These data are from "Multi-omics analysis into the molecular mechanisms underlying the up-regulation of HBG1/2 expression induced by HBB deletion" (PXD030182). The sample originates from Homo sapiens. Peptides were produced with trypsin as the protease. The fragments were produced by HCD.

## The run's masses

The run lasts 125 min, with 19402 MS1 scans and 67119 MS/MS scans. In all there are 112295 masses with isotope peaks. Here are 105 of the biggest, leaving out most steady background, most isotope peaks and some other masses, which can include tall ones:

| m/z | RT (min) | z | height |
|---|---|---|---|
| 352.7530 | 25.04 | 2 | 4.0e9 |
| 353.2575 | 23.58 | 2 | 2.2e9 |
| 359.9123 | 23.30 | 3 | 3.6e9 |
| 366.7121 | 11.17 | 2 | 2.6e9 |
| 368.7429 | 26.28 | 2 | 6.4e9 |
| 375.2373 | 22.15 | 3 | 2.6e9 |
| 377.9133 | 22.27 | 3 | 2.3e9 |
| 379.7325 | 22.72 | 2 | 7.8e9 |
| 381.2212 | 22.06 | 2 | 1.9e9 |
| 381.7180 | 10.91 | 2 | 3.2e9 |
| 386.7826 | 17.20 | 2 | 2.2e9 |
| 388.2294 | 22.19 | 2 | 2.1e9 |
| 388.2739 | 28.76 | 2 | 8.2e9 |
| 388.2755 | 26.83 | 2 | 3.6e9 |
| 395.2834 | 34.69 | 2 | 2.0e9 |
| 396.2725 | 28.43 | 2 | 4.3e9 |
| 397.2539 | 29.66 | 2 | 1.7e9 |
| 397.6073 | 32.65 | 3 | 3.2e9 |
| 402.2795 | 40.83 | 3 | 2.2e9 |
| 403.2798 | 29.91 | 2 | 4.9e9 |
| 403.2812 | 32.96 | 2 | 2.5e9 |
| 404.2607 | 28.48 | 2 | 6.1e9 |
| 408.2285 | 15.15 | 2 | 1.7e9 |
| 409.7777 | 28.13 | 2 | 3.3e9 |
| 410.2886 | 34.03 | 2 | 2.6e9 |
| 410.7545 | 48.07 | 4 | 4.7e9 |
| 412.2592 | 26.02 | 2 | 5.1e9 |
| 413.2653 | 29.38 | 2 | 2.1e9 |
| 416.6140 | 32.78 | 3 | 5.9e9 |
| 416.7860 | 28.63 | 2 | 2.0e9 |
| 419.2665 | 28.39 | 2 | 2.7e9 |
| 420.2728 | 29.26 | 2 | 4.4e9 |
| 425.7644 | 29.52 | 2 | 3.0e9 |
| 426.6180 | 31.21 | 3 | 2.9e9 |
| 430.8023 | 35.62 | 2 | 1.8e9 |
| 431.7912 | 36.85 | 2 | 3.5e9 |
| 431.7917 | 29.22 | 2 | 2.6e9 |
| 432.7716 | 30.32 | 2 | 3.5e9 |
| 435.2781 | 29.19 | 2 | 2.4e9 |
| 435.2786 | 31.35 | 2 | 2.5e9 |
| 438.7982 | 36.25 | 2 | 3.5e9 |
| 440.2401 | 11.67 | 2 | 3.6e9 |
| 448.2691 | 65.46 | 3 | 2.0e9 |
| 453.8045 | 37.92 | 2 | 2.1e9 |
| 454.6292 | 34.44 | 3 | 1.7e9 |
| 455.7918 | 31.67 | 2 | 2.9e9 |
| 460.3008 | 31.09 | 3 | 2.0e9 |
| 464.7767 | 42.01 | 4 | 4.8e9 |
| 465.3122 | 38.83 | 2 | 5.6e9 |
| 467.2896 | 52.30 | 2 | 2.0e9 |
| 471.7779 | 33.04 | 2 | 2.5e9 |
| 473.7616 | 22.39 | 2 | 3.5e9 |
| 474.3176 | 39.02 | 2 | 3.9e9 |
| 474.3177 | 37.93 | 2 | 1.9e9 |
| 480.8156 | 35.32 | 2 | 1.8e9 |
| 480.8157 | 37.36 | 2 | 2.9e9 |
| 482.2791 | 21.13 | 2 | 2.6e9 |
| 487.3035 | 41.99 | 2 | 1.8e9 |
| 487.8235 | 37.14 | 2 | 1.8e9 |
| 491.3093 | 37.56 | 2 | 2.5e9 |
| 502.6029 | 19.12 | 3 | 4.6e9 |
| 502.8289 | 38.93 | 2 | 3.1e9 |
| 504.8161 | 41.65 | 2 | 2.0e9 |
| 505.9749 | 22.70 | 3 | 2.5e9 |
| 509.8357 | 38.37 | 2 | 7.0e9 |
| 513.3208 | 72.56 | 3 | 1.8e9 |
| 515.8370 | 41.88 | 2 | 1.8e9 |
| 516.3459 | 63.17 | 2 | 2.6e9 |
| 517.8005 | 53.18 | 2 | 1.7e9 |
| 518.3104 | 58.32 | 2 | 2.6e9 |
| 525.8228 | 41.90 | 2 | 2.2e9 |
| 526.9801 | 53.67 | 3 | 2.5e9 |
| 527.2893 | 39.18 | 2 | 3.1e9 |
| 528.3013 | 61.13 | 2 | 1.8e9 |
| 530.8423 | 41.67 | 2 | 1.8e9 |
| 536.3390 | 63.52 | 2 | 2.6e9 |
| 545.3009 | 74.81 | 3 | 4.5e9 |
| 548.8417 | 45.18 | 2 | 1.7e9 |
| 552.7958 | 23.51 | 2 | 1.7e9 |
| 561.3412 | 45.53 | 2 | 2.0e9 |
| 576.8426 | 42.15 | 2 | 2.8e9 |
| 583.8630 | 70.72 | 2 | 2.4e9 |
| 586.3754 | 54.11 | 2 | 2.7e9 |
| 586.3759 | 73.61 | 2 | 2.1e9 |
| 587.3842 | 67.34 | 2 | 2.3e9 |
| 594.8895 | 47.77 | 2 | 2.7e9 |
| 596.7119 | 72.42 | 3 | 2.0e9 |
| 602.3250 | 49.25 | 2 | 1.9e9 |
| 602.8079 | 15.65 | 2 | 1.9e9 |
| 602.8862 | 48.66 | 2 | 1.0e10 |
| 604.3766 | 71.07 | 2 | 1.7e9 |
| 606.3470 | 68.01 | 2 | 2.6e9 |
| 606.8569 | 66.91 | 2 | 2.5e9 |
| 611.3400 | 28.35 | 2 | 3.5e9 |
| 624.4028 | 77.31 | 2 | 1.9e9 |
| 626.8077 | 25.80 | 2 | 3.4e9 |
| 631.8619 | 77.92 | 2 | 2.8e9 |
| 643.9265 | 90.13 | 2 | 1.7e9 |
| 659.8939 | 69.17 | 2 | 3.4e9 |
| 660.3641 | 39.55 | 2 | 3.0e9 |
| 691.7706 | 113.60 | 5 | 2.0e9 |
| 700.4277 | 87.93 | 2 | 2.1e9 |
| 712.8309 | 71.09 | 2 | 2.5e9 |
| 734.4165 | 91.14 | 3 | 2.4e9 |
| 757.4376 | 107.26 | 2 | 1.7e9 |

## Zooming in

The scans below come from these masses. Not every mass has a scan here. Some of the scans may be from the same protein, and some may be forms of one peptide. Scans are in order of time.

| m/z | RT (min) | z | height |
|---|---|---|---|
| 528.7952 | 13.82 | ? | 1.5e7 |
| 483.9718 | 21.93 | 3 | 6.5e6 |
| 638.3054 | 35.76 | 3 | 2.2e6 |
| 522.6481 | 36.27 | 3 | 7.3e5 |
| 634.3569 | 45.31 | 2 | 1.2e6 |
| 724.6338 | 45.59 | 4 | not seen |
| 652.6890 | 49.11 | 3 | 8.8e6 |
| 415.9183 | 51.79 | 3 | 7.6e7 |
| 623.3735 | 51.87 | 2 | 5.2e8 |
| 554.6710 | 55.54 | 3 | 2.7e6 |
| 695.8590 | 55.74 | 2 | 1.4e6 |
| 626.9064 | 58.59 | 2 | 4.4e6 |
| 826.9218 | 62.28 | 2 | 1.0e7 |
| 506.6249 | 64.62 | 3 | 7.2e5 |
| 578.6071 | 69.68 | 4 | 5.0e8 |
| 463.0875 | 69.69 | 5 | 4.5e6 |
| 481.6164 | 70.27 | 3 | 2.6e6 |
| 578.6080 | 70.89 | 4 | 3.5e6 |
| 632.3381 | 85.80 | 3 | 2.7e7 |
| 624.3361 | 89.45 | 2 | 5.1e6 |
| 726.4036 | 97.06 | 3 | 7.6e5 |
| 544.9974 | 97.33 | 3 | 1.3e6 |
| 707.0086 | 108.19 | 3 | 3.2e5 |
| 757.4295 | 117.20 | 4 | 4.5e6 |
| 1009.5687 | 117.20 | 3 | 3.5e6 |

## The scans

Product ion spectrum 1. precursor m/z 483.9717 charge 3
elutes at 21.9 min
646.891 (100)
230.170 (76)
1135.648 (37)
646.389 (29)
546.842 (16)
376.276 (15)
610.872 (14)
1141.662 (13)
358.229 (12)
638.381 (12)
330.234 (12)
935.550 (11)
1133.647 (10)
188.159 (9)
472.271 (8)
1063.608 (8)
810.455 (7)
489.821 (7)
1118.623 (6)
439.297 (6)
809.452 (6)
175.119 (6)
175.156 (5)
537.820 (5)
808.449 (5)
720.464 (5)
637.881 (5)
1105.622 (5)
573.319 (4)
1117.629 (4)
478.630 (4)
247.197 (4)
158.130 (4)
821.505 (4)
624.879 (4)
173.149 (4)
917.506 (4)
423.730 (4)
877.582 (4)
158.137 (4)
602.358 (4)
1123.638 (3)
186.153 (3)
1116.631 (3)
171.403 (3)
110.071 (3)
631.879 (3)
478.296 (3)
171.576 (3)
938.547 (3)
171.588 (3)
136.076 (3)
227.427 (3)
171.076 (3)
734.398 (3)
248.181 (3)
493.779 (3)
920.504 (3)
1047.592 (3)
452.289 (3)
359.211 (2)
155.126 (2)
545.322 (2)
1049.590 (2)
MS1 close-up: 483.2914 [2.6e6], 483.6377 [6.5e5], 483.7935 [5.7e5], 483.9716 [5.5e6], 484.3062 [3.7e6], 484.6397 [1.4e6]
Explained peaks: tag ion 230.17 | a1+ 330.23 | b1+ 358.23 | y1+ 376.28 | y4++ 439.30 | b2+ 472.27 | prec-NH3+++ 478.30 | prec-NH3+++ M+1 478.63 | y5++ 489.82 | b6++ 537.82 | a3+ 545.32 | y6++ 546.84 | b3+ 573.32 | y4+ 877.58
Best hit: (+229.16)-QNTGSK(+229.16)K(+229.16) (confidence 90%)
Source protein: Heterogeneous nuclear ribonucleoprotein U (HNRNPU, Q00839) (or a close relative)

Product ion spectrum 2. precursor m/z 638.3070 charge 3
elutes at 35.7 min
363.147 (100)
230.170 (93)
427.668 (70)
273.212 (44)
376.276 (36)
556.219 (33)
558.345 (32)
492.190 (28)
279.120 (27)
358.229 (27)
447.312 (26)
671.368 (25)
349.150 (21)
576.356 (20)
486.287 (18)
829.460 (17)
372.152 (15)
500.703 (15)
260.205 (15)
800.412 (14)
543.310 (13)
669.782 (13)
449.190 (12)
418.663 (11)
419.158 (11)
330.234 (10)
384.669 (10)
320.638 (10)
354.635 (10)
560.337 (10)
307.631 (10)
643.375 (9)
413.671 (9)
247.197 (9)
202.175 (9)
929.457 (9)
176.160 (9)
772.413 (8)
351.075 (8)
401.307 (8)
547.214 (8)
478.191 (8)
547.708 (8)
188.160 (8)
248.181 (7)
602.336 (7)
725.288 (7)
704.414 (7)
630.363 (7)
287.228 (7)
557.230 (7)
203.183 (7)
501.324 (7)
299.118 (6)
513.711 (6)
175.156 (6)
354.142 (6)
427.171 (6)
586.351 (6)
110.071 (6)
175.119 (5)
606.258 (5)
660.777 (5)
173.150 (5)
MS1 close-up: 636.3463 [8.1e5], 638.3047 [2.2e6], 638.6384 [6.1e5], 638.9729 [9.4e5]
Explained peaks: none
Best hit: no confident match

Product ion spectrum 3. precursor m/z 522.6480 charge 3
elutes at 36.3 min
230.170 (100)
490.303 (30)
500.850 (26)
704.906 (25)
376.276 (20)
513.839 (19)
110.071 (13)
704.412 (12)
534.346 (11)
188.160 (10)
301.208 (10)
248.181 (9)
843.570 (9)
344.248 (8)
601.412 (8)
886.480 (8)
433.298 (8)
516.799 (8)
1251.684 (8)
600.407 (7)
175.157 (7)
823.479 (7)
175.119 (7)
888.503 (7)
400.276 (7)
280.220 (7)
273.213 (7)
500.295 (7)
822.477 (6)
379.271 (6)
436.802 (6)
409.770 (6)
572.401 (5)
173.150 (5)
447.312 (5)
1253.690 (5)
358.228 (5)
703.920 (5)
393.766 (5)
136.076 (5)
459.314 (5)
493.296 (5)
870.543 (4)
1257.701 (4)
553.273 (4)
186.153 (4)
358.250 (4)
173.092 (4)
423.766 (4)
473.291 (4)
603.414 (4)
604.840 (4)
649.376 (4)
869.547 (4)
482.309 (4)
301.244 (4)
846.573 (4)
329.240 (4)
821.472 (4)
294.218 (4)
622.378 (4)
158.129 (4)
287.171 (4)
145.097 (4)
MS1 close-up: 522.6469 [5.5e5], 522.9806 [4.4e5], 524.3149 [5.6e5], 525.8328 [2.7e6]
Explained peaks: tag ion 230.17 | b1++ 294.22 | b2++ 358.25 | y1+ 376.28 | b3++ 423.77 | y2+ 433.30 | b5++ 516.80 | y3+ 534.35 | y4+ 649.38
Best hit: (+229.16)-K(+229.16)QMADTGK(+229.16) (confidence 90%)
Source protein: Heterogeneous nuclear ribonucleoprotein U (HNRNPU, Q00839)

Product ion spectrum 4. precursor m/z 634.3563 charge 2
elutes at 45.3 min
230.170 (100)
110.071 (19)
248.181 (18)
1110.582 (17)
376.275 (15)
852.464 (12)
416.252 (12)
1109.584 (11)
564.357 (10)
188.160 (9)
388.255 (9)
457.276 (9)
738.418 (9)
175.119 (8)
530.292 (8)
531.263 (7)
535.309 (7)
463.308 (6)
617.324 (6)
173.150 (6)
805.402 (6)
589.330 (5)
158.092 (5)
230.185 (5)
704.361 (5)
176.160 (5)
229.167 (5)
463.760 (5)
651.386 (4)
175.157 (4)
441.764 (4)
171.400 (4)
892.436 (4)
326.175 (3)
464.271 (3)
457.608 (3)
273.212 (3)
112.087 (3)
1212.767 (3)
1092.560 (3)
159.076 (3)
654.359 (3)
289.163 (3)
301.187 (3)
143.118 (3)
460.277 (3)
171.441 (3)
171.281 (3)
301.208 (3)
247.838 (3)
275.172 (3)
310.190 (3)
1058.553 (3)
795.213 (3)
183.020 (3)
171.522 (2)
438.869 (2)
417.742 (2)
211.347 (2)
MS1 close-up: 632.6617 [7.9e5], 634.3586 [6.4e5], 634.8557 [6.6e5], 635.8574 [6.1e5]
Explained peaks: tag ion 230.17 | y1+ 376.28 | a1+ 388.26 | b1+ 416.25 | y2+ 463.31 | b2+ 530.29 | y3+ 564.36 | a3+ 589.33 | b3+ 617.32 | y4+ 651.39 | b4+ 704.36 | y5+ 738.42 | b5+ 805.40 | y6+ 852.46 | b6+ 892.44
Best hit: (+229.16)-WNSSTSK(+229.16) (confidence 99%)
Source protein: Zinc finger protein 518B (ZNF518B, Q9C0D4)

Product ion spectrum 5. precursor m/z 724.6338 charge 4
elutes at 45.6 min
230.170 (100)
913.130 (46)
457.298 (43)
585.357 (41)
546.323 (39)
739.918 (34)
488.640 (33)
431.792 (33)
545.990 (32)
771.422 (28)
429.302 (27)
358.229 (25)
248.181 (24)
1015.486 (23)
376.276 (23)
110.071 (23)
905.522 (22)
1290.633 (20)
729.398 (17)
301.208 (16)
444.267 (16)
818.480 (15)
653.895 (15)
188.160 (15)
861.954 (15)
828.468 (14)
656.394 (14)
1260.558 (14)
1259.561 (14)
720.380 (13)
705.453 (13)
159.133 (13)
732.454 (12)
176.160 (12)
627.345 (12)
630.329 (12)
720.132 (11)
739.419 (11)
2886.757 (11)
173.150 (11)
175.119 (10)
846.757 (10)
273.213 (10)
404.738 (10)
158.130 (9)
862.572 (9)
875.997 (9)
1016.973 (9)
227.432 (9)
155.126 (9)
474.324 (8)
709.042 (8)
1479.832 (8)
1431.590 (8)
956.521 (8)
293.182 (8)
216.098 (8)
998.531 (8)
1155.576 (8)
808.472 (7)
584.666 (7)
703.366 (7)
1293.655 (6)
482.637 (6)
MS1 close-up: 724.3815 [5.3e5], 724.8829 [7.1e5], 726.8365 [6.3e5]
Explained peaks: none
Best hit: unidentified

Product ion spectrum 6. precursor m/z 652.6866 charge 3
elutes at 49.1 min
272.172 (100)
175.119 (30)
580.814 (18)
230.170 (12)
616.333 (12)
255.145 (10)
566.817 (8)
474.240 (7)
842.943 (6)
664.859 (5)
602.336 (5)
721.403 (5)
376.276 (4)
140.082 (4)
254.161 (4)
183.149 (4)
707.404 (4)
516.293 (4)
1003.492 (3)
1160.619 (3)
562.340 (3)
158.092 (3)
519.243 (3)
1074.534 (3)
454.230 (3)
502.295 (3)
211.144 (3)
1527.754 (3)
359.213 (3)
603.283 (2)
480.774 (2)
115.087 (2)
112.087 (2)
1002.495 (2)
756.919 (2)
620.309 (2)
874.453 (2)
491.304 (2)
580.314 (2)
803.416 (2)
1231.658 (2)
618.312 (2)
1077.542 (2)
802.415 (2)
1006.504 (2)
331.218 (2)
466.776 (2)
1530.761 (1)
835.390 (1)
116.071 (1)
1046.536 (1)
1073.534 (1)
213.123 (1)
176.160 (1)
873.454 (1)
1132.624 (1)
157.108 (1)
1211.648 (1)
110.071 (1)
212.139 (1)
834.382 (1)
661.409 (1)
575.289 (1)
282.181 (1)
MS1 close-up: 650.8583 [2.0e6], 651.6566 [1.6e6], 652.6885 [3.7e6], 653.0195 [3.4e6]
Explained peaks: imm R-NH3 112.09 | y1-H2O+ 157.11 | y1-NH3+ 158.09 | y1+ 175.12 | int. PL-CO 183.15 | int. PL 211.14 | tag ion 230.17 | y2-H2O+ 254.16 | y2-NH3+ 255.15 | y2+ 272.17 | int. APL 282.18 | a1+ 331.22 | b1+ 359.21 | int. PLAGD 454.23 | b2+ 474.24 | b4++ 480.77 | b5++ 516.29 | a3+ 575.29 | b6++ 580.81 | int. DEK(+229.16) 602.34 | b3+ 603.28 | b7++ 616.33 | b8++ 664.86 | b9++ 721.40 | b10++ 756.92 | b12++ 842.94 | a6+ 1132.62 | b6+ 1160.62 | b7+ 1231.66
Best hit: (+229.16)-EDEK(+229.16)AEAPLAGDPR (confidence 99%)
Source protein: Sphingosine-1-phosphate phosphatase 1 (SGPP1, Q9BX95)

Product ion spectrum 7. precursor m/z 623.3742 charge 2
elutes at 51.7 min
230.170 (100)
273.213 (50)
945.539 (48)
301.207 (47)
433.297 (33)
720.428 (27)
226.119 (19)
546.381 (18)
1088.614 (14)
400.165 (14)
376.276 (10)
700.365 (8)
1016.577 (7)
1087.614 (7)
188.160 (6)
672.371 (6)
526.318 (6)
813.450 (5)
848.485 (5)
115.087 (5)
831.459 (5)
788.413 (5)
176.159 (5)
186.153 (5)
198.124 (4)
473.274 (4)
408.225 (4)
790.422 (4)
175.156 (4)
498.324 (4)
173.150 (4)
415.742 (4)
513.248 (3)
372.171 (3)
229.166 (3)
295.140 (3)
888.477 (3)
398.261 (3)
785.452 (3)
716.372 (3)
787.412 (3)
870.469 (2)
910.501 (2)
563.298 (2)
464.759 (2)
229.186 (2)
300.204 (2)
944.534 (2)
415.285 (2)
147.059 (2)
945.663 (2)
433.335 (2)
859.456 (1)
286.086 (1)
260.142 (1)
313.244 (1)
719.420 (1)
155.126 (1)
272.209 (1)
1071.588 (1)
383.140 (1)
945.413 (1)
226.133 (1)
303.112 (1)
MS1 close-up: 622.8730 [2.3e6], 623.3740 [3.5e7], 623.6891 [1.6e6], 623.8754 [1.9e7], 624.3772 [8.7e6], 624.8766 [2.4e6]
Explained peaks: int. PQ-CO 198.12 | int. PQ 226.12 | tag ion 230.17 | a1+ 273.21 | b1+ 301.21 | int. QC[+71.0371] 303.11 | y1+ 376.28 | b2+ 398.26 | int. PQC[+71.0371] 400.17 | y2-H2O+ 415.29 | y2+ 433.30 | y6-NH3++ 464.76 | y6++ 473.27 | a3+ 498.32 | int. PQC[+71.0371]L 513.25 | b3+ 526.32 | y3+ 546.38 | a4+ 672.37 | b4+ 700.37 | y4+ 720.43 | a5+ 785.45 | b5+ 813.45 | y5-NH3+ 831.46 | y5+ 848.49 | b6+ 870.47 | y6+ 945.54
Best hit: [+229.1629]-APQC[+71.0371]LGK[+229.1629] (confidence 90%)
Source protein: Heterogeneous nuclear ribonucleoprotein U (HNRNPU, Q00839)

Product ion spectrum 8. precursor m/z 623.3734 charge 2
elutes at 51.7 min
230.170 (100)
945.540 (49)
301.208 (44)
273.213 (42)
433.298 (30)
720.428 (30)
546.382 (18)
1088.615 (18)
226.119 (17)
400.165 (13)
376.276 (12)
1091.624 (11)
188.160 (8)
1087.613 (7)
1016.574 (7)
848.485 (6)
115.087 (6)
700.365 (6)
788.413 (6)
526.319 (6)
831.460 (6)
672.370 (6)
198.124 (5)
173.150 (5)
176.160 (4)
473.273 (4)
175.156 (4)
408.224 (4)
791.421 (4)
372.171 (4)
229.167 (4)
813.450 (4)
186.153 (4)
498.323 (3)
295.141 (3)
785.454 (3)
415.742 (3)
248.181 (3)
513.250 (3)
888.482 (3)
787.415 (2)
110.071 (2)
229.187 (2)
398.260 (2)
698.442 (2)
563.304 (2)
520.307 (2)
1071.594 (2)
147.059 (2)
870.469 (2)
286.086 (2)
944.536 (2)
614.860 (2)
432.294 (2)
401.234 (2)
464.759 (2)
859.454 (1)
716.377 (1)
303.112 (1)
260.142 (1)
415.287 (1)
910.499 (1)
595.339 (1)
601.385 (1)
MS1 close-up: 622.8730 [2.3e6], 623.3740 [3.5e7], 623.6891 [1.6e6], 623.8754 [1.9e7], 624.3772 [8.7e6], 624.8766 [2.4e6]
Same precursor as scan 7 and at about the same time. Shared peaks include that scan's b6+, y1+, y2+, y3+, y4+, y5+, y6+ and y6++.
Explained peaks: int. PQ-CO 198.12 | int. PQ 226.12 | tag ion 230.17 | a1+ 273.21 | b1+ 301.21 | int. QC[+71.0371] 303.11 | y1+ 376.28 | b2+ 398.26 | int. PQC[+71.0371] 400.17 | y2-H2O+ 415.29 | y2+ 433.30 | y6-NH3++ 464.76 | y6++ 473.27 | a3+ 498.32 | int. PQC[+71.0371]L 513.25 | b3+ 526.32 | y3+ 546.38 | prec-NH3++ 614.86 | a4+ 672.37 | b4+ 700.37 | y4+ 720.43 | a5+ 785.45 | b5+ 813.45 | y5-NH3+ 831.46 | y5+ 848.49 | b6+ 870.47 | y6+ 945.54
Best hit: [+229.1629]-APQC[+71.0371]LGK[+229.1629] (confidence 90%)
Source protein: Heterogeneous nuclear ribonucleoprotein U (HNRNPU, Q00839)

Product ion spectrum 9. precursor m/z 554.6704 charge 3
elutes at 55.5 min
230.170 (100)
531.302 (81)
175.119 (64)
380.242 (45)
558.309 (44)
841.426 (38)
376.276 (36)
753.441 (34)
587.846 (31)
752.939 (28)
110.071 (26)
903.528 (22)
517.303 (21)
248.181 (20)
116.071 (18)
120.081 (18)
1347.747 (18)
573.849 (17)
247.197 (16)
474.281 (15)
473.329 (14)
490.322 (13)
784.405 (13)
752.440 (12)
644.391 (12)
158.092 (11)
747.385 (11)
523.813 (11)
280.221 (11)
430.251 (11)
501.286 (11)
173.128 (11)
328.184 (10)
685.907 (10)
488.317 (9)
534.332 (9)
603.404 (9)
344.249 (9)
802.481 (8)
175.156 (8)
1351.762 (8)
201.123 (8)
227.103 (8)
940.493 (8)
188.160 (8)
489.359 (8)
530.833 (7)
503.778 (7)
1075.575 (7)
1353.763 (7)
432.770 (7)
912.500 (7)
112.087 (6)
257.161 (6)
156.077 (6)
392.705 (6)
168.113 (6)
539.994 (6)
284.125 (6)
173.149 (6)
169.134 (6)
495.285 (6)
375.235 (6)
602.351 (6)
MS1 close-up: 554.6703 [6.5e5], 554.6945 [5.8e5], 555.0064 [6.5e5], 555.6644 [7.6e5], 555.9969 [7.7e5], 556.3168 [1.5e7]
Explained peaks: imm R-NH3 112.09 | y1-NH3+ 158.09 | y1+ 175.12 | tag ion 230.17 | y2-NH3+ 257.16 | y3+ 375.24 | b3++ 380.24 | b5++ 474.28 | y4+ 488.32 | b6++ 531.30 | b7++ 587.85 | b8++ 644.39 | b9-H2O++ 685.91 | y7+ 802.48 | y8+ 903.53 | y10+ 1075.58
Best hit: (+229.16)-K(+229.16)GDTSNIITVR (confidence 99%)
Source protein: Threonine--tRNA ligase 2, cytoplasmic (TARS3, A2RTX5)

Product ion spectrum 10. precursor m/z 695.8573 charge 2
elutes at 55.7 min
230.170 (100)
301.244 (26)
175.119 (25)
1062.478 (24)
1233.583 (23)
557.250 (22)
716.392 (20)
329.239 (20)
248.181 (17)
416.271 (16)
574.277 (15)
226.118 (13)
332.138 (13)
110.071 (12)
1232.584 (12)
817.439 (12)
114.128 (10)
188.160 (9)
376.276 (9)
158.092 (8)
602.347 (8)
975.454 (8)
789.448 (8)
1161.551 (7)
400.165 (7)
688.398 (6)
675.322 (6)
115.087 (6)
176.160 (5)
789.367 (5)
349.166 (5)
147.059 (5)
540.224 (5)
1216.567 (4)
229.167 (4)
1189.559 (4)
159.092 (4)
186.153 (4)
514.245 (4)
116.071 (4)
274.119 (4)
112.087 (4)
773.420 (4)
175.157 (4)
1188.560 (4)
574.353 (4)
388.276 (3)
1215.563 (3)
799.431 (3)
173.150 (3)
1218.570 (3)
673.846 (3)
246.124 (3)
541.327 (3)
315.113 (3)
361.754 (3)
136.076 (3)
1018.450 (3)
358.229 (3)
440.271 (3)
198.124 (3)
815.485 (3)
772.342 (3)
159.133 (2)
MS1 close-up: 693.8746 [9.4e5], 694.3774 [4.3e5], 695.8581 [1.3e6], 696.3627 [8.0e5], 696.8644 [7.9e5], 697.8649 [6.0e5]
Explained peaks: imm R-NH3 112.09 | y1-NH3+ 158.09 | imm W 159.09 | y1+ 175.12 | int. PQ-CO 198.12 | int. PQ 226.12 | tag ion 230.17 | int. SW-CO 246.12 | int. SW 274.12 | a1+ 301.24 | b1+ 329.24 | y2-NH3+ 332.14 | y2+ 349.17 | a2+ 388.28 | int. PQC[+71.0371] 400.17 | b2+ 416.27 | y4-NH3+ 557.25 | y4+ 574.28 | a3+ 574.35 | b3+ 602.35 | y5+ 675.32 | a4+ 688.40 | b4+ 716.39 | y6-NH3+ 772.34 | y6+ 789.37 | a5+ 789.45 | b5-H2O+ 799.43 | b5+ 817.44 | y7+ 975.45 | y8+ 1062.48
Best hit: [+229.1629]-VSWNTPQC[+71.0371]R (confidence 90%)
Source protein: RING finger protein 37 (UBOX5, O94941)

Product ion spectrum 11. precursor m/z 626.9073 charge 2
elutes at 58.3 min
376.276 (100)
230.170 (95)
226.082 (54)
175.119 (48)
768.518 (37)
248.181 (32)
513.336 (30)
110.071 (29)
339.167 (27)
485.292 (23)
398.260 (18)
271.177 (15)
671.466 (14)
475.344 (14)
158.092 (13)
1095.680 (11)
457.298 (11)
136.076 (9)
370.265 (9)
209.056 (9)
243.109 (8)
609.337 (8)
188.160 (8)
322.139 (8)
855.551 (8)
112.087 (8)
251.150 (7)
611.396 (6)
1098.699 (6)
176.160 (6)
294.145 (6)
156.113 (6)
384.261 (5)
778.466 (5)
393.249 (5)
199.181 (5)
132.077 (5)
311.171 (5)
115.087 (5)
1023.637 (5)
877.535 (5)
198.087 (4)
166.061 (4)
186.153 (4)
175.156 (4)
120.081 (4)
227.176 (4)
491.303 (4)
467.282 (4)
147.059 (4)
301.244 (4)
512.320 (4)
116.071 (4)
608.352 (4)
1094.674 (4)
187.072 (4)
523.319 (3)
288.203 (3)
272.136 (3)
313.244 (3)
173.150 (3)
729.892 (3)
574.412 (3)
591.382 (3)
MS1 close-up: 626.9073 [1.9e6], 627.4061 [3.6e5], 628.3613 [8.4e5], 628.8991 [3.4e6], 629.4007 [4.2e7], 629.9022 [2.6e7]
Explained peaks: tag ion 230.17 | a2+ 370.27 | y1+ 376.28 | int. PPVV 393.25 | b2+ 398.26 | a3+ 457.30 | b3-H2O+ 467.28 | y2+ 475.34 | b3+ 485.29 | y3+ 574.41 | y4+ 671.47 | y5+ 768.52 | b6+ 778.47 | y6+ 855.55 | b7+ 877.54
Best hit: (+229.16)-PASPPVVK(+229.16) (confidence 99%)
Source protein: Sphingosine-1-phosphate phosphatase 1 (SGPP1, Q9BX95)

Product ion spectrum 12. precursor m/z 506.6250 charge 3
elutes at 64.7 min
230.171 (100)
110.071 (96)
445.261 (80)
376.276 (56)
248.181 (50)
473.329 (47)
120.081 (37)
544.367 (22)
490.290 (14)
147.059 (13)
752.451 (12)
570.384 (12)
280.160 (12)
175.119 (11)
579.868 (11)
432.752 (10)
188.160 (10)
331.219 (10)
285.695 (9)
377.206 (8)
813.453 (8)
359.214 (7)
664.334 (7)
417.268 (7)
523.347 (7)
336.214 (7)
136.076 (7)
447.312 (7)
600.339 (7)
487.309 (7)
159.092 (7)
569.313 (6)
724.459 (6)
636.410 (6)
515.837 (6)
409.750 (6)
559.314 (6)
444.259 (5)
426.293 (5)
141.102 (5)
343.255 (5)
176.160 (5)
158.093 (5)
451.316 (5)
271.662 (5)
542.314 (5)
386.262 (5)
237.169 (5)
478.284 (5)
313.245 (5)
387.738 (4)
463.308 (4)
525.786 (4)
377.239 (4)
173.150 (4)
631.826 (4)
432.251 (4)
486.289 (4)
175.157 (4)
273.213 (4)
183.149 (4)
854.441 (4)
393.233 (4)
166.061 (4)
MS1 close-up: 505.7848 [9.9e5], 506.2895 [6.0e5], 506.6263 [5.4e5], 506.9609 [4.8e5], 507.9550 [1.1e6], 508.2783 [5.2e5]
Explained peaks: tag ion 230.17 | y2++ 237.17 | y3++ 285.70 | y1+ 376.28 | b1+ 377.21 | b2-CH4SO+ 426.29 | y2+ 473.33 | b2+ 490.29 | y3+ 570.38 | b3-CH4SO+ 600.34 | b3+ 664.33 | b5-CH4SO+ 813.45
Best hit: [+229.1629]-M[+15.9949]LC[+71.0371]VNAPPK[+229.1629] (confidence 90%)
Source protein: Protein FAM98A (FAM98A, Q8NCA5)

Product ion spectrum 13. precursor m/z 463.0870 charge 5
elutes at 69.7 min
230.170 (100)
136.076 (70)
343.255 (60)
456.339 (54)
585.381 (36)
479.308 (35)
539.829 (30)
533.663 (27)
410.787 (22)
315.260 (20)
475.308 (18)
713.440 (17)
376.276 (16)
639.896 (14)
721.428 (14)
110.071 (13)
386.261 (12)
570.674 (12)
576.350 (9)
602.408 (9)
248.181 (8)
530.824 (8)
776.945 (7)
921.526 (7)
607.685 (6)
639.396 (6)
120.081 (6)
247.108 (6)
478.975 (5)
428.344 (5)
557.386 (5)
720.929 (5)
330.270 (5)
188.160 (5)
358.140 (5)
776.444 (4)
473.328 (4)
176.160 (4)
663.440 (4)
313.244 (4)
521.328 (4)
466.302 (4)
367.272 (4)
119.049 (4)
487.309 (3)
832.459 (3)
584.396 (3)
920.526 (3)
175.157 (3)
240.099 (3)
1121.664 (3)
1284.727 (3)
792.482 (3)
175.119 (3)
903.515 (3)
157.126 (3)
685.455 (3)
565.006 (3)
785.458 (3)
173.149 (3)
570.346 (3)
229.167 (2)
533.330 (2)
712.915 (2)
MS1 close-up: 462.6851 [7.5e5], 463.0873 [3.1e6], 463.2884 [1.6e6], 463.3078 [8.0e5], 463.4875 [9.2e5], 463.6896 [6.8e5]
Explained peaks: imm Y 136.08 | tag ion 230.17 | a1+ 315.26 | b1+ 343.26 | y2++ 367.27 | y1+ 376.28 | y3++ 410.79 | a2+ 428.34 | b2+ 456.34 | y4-H2O++ 466.30 | y4++ 475.31 | y6+++ 479.31 | int. K(+229.16)E 487.31 | int. YK(+229.16) 521.33 | y5-H2O++ 530.82 | y7+++ 533.66 | y5++ 539.83 | a3+ 557.39 | y8+++ 576.35 | b3+ 585.38 | b4+ 713.44
Best hit: (+229.16)-LLEQYK(+229.16)EESK(+229.16)K(+229.16) (confidence 99%)
Source protein: Heterogeneous nuclear ribonucleoprotein U (HNRNPU, Q00839)

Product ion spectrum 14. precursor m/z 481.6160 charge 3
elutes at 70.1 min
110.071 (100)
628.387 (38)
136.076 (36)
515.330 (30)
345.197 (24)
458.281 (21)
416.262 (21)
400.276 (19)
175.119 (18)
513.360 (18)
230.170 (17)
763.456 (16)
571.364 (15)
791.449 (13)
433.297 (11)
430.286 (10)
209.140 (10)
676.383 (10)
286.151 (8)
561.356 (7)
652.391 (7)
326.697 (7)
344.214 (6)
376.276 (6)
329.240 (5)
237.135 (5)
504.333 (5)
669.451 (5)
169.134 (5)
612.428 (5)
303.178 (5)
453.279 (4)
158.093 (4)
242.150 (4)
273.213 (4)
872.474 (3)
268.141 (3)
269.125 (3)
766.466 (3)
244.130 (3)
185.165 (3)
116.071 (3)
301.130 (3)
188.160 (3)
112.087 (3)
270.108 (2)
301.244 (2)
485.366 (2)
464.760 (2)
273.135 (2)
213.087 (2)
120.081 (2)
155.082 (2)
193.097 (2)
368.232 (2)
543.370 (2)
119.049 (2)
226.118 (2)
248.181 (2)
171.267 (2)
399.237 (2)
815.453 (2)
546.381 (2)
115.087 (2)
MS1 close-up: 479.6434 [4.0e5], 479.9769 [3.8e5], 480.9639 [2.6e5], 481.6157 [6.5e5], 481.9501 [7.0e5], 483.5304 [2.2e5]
Explained peaks: imm H 110.07 | imm R-NH3 112.09 | imm Y 136.08 | y1-NH3+ 158.09 | y1+ 175.12 | int. HV-CO 209.14 | tag ion 230.17 | int. HV 237.14 | int. IQ 242.15 | int. YH-CO 273.14 | y2-NH3+ 286.15 | int. YH 301.13 | y2+ 303.18 | y5++ 326.70 | b1+ 345.20 | y3-NH3+ 399.24 | y3+ 416.26 | a2+ 430.29 | b2+ 458.28 | b6++ 464.76 | y4+ 515.33 | a3+ 543.37 | b3+ 571.36 | b4+ 628.39 | y5+ 652.39 | a5+ 763.46 | b5+ 791.45 | y6+ 815.45 | y7+ 872.47
Best hit: (+229.16)-DILGYHVIQR (confidence 99%)
Source protein: G2/M phase-specific E3 ubiquitin-protein ligase (G2E3, Q7L622)

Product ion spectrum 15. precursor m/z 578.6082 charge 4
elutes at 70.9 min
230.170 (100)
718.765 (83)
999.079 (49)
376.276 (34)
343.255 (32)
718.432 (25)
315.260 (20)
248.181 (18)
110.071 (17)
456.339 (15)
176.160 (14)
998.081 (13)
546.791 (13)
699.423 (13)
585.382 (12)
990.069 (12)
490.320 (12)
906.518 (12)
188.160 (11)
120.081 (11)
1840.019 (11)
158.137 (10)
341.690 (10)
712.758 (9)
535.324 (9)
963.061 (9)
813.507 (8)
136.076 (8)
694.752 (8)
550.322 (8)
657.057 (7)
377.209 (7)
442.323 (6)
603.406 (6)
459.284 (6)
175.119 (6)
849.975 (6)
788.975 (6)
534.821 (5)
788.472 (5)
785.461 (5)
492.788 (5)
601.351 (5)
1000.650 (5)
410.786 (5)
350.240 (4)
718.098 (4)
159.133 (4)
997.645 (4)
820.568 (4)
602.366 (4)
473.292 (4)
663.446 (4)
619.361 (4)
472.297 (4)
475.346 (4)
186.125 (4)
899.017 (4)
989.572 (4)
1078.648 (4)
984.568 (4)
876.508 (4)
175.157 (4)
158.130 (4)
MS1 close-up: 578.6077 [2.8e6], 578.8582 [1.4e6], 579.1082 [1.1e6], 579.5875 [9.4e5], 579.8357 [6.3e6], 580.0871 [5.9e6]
The same neutral mass as scan 13, in a different charge state. Shared peaks include that scan's b1+, b2+, b3+, y1+ and y3++.
Explained peaks: imm Y 136.08 | tag ion 230.17 | a1+ 315.26 | b1+ 343.26 | y1+ 376.28 | y3++ 410.79 | b2+ 456.34 | b3+ 585.38 | y9+++ 619.36 | y10+++ 657.06 | y3+ 820.57 | b5+ 876.51 | y5+ 1078.65
Best hit: (+229.16)-LLEQYK(+229.16)EESK(+229.16)K(+229.16) (confidence 99%)
Source protein: Heterogeneous nuclear ribonucleoprotein U (HNRNPU, Q00839)

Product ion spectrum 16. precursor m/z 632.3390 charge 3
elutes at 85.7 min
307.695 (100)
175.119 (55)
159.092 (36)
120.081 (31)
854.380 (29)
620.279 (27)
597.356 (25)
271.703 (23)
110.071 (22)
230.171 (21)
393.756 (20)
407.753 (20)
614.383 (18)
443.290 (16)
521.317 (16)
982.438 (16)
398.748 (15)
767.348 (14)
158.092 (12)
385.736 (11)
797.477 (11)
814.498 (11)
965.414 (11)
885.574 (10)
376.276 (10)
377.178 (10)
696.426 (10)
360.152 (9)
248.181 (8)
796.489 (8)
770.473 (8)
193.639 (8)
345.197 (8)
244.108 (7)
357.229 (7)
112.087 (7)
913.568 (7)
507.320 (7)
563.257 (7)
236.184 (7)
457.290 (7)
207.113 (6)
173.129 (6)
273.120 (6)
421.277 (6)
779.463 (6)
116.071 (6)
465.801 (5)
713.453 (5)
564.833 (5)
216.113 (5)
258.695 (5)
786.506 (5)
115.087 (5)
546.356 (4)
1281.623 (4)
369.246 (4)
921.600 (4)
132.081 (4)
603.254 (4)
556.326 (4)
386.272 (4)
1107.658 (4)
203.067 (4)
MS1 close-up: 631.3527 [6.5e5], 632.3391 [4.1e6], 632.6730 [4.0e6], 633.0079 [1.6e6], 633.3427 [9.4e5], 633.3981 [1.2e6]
Explained peaks: imm R-NH3 112.09 | imm F 120.08 | y1-NH3+ 158.09 | imm W 159.09 | y1+ 175.12 | b1++ 193.64 | int. SD 203.07 | int. GW-CO 216.11 | tag ion 230.17 | int. GW 244.11 | y2-NH3+ 273.12 | b3++ 307.70 | b4++ 357.23 | y3-NH3+ 360.15 | y3+ 377.18 | b1+ 386.27 | b5-H2O++ 398.75 | b5++ 407.75 | b6++ 457.29 | b7++ 521.32 | y4+ 563.26 | b8++ 564.83 | b3-NH3+ 597.36 | y5-NH3+ 603.25 | b3+ 614.38 | y5+ 620.28 | b4-NH3+ 696.43 | b4+ 713.45 | y6+ 767.35 | a5+ 786.51 | b5-H2O+ 796.49 | b5-NH3+ 797.48 | b5+ 814.50 | y7+ 854.38 | a6+ 885.57 | b6+ 913.57 | y8-NH3+ 965.41 | y8+ 982.44 | y11+ 1281.62
Best hit: (+229.16)-RLDVTVQSFGWSDR (confidence 99%)
Source protein: Protein FAM98A (FAM98A, Q8NCA5) (or a close relative)

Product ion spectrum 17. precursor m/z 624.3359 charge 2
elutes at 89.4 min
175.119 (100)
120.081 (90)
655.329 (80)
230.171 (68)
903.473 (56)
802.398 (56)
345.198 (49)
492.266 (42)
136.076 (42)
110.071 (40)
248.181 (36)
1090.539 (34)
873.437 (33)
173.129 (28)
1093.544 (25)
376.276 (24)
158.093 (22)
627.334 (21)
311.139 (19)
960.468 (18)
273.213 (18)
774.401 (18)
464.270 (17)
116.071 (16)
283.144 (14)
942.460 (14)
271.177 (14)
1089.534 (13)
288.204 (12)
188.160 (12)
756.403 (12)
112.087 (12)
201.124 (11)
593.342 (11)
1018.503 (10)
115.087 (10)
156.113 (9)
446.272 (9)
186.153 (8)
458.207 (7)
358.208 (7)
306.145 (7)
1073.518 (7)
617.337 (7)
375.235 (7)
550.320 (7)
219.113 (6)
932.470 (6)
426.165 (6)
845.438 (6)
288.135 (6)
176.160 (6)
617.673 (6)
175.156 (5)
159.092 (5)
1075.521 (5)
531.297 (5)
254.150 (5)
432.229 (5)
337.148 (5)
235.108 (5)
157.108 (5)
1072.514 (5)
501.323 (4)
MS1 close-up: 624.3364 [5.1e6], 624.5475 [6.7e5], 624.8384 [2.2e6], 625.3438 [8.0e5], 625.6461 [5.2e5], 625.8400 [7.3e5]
Explained peaks: imm R-NH3 112.09 | imm F 120.08 | imm Y 136.08 | y1-H2O+ 157.11 | y1-NH3+ 158.09 | int. SI-CO 173.13 | y1+ 175.12 | int. SI 201.12 | int. FA 219.11 | tag ion 230.17 | y2-NH3+ 271.18 | int. FY-CO 283.14 | int. FAS-H2O 288.14 | y2+ 288.20 | int. FAS 306.15 | int. FY 311.14 | b1+ 345.20 | y3-NH3+ 358.21 | y3+ 375.24 | y4+ 446.27 | int. FYF 458.21 | a2+ 464.27 | b2+ 492.27 | y5+ 593.34 | a3+ 627.33 | b3+ 655.33 | y6+ 756.40 | a4+ 774.40 | b4+ 802.40 | a5+ 845.44 | b5+ 873.44 | y7+ 903.47 | a6+ 932.47 | b6-H2O+ 942.46 | b6+ 960.47
Best hit: (+229.16)-DFYFASIR (confidence 99%)
Source protein: Mitochondrial ribosome and complex I assembly factor AltMIEF1 (MIEF1, L0R8F8)

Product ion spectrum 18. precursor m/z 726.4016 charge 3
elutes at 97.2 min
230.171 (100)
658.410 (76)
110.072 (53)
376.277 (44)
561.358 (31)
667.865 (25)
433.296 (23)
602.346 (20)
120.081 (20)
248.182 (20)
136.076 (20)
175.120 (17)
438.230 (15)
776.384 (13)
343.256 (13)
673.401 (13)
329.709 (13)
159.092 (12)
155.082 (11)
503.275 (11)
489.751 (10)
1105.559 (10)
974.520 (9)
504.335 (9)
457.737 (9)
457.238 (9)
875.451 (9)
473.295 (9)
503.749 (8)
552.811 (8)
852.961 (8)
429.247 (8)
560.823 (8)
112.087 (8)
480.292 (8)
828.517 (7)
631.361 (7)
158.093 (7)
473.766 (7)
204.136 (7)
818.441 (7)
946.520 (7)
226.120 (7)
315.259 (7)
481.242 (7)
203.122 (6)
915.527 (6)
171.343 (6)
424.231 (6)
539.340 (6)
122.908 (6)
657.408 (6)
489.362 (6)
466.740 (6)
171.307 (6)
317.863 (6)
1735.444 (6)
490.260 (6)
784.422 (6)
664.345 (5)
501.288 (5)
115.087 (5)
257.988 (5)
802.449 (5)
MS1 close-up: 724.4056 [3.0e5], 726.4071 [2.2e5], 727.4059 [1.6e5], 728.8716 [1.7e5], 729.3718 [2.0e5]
Explained peaks: int. PGA 226.12 | tag ion 230.17 | y5++ 329.71 | y1+ 376.28 | y2+ 433.30 | b5++ 438.23 | b2+ 473.30 | y3+ 504.34 | y4+ 561.36 | y10++ 602.35 | y5+ 658.41 | b4+ 776.38 | y7+ 828.52 | y14++ 852.96 | b5+ 875.45 | a6+ 946.52 | b6+ 974.52 | b7+ 1105.56
Best hit: K[+229.1629]DC[+71.0371]EVVMMIGLPGAGK[+229.1629] (confidence 85%); [+229.1629]-KDC[+71.0371]EVVMMIGLPGAGK[+229.1629] (confidence 5%)
The fragments leave the site open.
Source protein: Heterogeneous nuclear ribonucleoprotein U (HNRNPU, Q00839)

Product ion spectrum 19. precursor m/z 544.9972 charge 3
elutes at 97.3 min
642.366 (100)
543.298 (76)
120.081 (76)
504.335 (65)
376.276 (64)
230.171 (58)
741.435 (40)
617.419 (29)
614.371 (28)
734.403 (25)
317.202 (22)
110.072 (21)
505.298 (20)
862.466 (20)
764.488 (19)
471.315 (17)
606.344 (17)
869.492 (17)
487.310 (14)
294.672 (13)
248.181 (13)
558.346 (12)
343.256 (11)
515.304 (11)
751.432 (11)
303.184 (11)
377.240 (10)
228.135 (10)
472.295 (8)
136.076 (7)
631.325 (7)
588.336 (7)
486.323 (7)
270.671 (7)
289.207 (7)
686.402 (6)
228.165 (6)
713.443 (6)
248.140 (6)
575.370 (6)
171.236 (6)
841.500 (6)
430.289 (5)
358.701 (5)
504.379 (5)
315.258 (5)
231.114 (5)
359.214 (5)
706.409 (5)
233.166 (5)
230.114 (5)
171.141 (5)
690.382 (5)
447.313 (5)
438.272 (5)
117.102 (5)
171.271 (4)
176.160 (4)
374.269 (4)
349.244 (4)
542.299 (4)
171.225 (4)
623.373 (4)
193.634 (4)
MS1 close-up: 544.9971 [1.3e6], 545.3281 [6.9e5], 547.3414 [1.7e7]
Explained peaks: imm F 120.08 | int. VQ 228.14 | tag ion 230.17 | a1+ 289.21 | b1+ 317.20 | y1+ 376.28 | y2-H2O+ 486.32 | y2-NH3+ 487.31 | y2+ 504.34 | a3+ 515.30 | b3+ 543.30 | a4+ 614.37 | y3+ 617.42 | b4+ 642.37 | a5+ 713.44 | b5+ 741.44 | y4+ 764.49 | a6+ 841.50 | b6+ 869.49
Best hit: (+229.16)-SPEVVQFLQK(+229.16) (confidence 99%)
Source protein: Regulatory factor X-associated protein (RFXAP, O00287)

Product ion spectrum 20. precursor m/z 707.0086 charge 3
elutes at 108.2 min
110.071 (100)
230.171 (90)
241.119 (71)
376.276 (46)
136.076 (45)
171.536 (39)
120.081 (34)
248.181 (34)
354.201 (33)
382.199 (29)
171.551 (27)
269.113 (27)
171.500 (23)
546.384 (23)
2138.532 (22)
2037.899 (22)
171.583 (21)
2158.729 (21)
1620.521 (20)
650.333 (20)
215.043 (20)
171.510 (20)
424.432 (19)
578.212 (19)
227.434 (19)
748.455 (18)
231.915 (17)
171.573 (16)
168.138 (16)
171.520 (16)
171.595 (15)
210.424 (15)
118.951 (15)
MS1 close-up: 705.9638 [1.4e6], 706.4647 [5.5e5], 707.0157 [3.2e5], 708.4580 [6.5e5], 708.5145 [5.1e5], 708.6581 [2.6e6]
Explained peaks: none
Best hit: no peptide assigned

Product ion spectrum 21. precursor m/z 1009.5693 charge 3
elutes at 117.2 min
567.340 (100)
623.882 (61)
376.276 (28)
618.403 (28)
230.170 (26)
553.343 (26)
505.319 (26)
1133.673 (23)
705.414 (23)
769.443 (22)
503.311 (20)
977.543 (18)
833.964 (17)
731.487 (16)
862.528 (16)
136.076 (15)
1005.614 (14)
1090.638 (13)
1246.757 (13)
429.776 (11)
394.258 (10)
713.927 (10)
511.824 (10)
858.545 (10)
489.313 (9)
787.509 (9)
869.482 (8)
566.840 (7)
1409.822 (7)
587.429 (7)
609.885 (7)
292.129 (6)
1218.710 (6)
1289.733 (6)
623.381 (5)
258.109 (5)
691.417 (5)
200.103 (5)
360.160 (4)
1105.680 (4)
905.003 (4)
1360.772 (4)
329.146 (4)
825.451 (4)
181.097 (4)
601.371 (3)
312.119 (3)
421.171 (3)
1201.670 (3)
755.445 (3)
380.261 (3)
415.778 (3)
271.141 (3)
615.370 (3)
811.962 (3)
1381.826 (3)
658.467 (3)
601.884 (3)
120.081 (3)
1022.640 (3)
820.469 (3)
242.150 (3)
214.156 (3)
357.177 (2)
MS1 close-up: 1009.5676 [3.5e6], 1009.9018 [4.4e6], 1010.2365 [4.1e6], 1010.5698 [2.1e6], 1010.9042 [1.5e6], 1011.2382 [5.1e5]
Explained peaks: imm F 120.08 | imm Y 136.08 | int. AQ 200.10 | int. QL-CO 214.16 | tag ion 230.17 | int. QL 242.15 | int. QE 258.11 | int. AAQ 271.14 | int. YQ 292.13 | int. QEA 329.15 | int. QLD 357.18 | int. LDM 360.16 | y1+ 376.28 | b3++ 394.26 | int. YQE 421.17 | b4++ 429.78 | b5++ 503.31 | y2+ 505.32 | b6++ 567.34 | b1+ 587.43 | y3-NH3+ 601.37 | b7-NH3++ 615.37 | y3+ 618.40 | b7++ 623.88 | b2+ 658.47 | b8++ 705.41 | y4+ 731.49 | b9++ 769.44 | b3+ 787.51 | b10-NH3++ 825.45 | b10++ 833.96 | b4+ 858.55 | y5+ 862.53 | b11++ 869.48 | b12++ 905.00 | b5+ 1005.61 | y7+ 1090.64 | a6+ 1105.68 | b6+ 1133.67 | y8-NH3+ 1201.67 | b7+ 1246.76 | y9+ 1289.73 | y10+ 1360.77 | a8+ 1381.83 | b8+ 1409.82
Best hit: (+229.16)-K(+229.16)AEAFQLYQEAAQLDMLLEK(+229.16) (confidence 99%)
Source protein: Flotillin-1 (FLOT1, O75955)

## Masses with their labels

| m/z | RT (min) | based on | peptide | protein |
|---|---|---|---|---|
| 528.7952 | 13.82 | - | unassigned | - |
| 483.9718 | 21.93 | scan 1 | (+229.16)-QNTGSK(+229.16)K(+229.16) | HNRNPU (or a close relative) |
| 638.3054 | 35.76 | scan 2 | unassigned | - |
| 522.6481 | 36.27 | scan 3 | (+229.16)-K(+229.16)QMADTGK(+229.16) | HNRNPU |
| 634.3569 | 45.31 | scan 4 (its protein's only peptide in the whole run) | (+229.16)-WNSSTSK(+229.16) | ZNF518B (rests on one peptide) |
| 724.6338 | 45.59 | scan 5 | unassigned | - |
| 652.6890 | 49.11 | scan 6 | (+229.16)-EDEK(+229.16)AEAPLAGDPR | SGPP1 |
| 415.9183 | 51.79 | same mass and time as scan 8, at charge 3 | [+229.1629]-APQC[+71.0371]LGK[+229.1629] | HNRNPU |
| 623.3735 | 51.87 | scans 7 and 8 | [+229.1629]-APQC[+71.0371]LGK[+229.1629] | HNRNPU |
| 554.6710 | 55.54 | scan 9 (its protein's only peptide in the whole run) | (+229.16)-K(+229.16)GDTSNIITVR | TARS3 (rests on one peptide) |
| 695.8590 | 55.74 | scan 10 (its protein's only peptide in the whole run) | [+229.1629]-VSWNTPQC[+71.0371]R | UBOX5 (rests on one peptide) |
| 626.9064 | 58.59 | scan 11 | (+229.16)-PASPPVVK(+229.16) | SGPP1 |
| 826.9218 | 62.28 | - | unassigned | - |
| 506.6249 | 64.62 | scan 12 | [+229.1629]-M[+15.9949]LC[+71.0371]VNAPPK[+229.1629] | FAM98A |
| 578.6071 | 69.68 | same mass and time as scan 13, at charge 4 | (+229.16)-LLEQYK(+229.16)EESK(+229.16)K(+229.16) | HNRNPU |
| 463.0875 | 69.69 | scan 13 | (+229.16)-LLEQYK(+229.16)EESK(+229.16)K(+229.16) | HNRNPU |
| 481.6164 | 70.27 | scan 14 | (+229.16)-DILGYHVIQR | G2E3 |
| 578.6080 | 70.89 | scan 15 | (+229.16)-LLEQYK(+229.16)EESK(+229.16)K(+229.16) | HNRNPU |
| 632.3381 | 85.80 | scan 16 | (+229.16)-RLDVTVQSFGWSDR | FAM98A (or a close relative) |
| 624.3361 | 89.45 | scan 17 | (+229.16)-DFYFASIR | MIEF1 |
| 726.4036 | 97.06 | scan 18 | K[+229.1629]DC[+71.0371]EVVMMIGLPGAGK[+229.1629] (site uncertain) | HNRNPU |
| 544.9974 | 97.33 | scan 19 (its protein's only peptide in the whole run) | (+229.16)-SPEVVQFLQK(+229.16) | RFXAP (rests on one peptide) |
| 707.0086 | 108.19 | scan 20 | unassigned | - |
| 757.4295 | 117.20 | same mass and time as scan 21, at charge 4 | (+229.16)-K(+229.16)AEAFQLYQEAAQLDMLLEK(+229.16) | FLOT1 |
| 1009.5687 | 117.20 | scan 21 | (+229.16)-K(+229.16)AEAFQLYQEAAQLDMLLEK(+229.16) | FLOT1 |

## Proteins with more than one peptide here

- Scans 1, 3, 7, 8, 13, 15 and 18: 5 peptides of Heterogeneous nuclear ribonucleoprotein U (HNRNPU, Q00839). These scans cover residues 495-510, 544-551, 559-565, 665-675 and 683-689 of its 825 residues. 1 of the peptides could also come from a close relative.
- Scans 6 and 11: 2 peptides of Sphingosine-1-phosphate phosphatase 1 (SGPP1, Q9BX95). These scans cover residues 41-54 and 186-193 of its 441 residues.
- Scans 12 and 16: 2 peptides of Protein FAM98A (FAM98A, Q8NCA5). These scans cover residues 124-132 and 225-238 of its 518 residues. 1 of the peptides could also come from a close relative.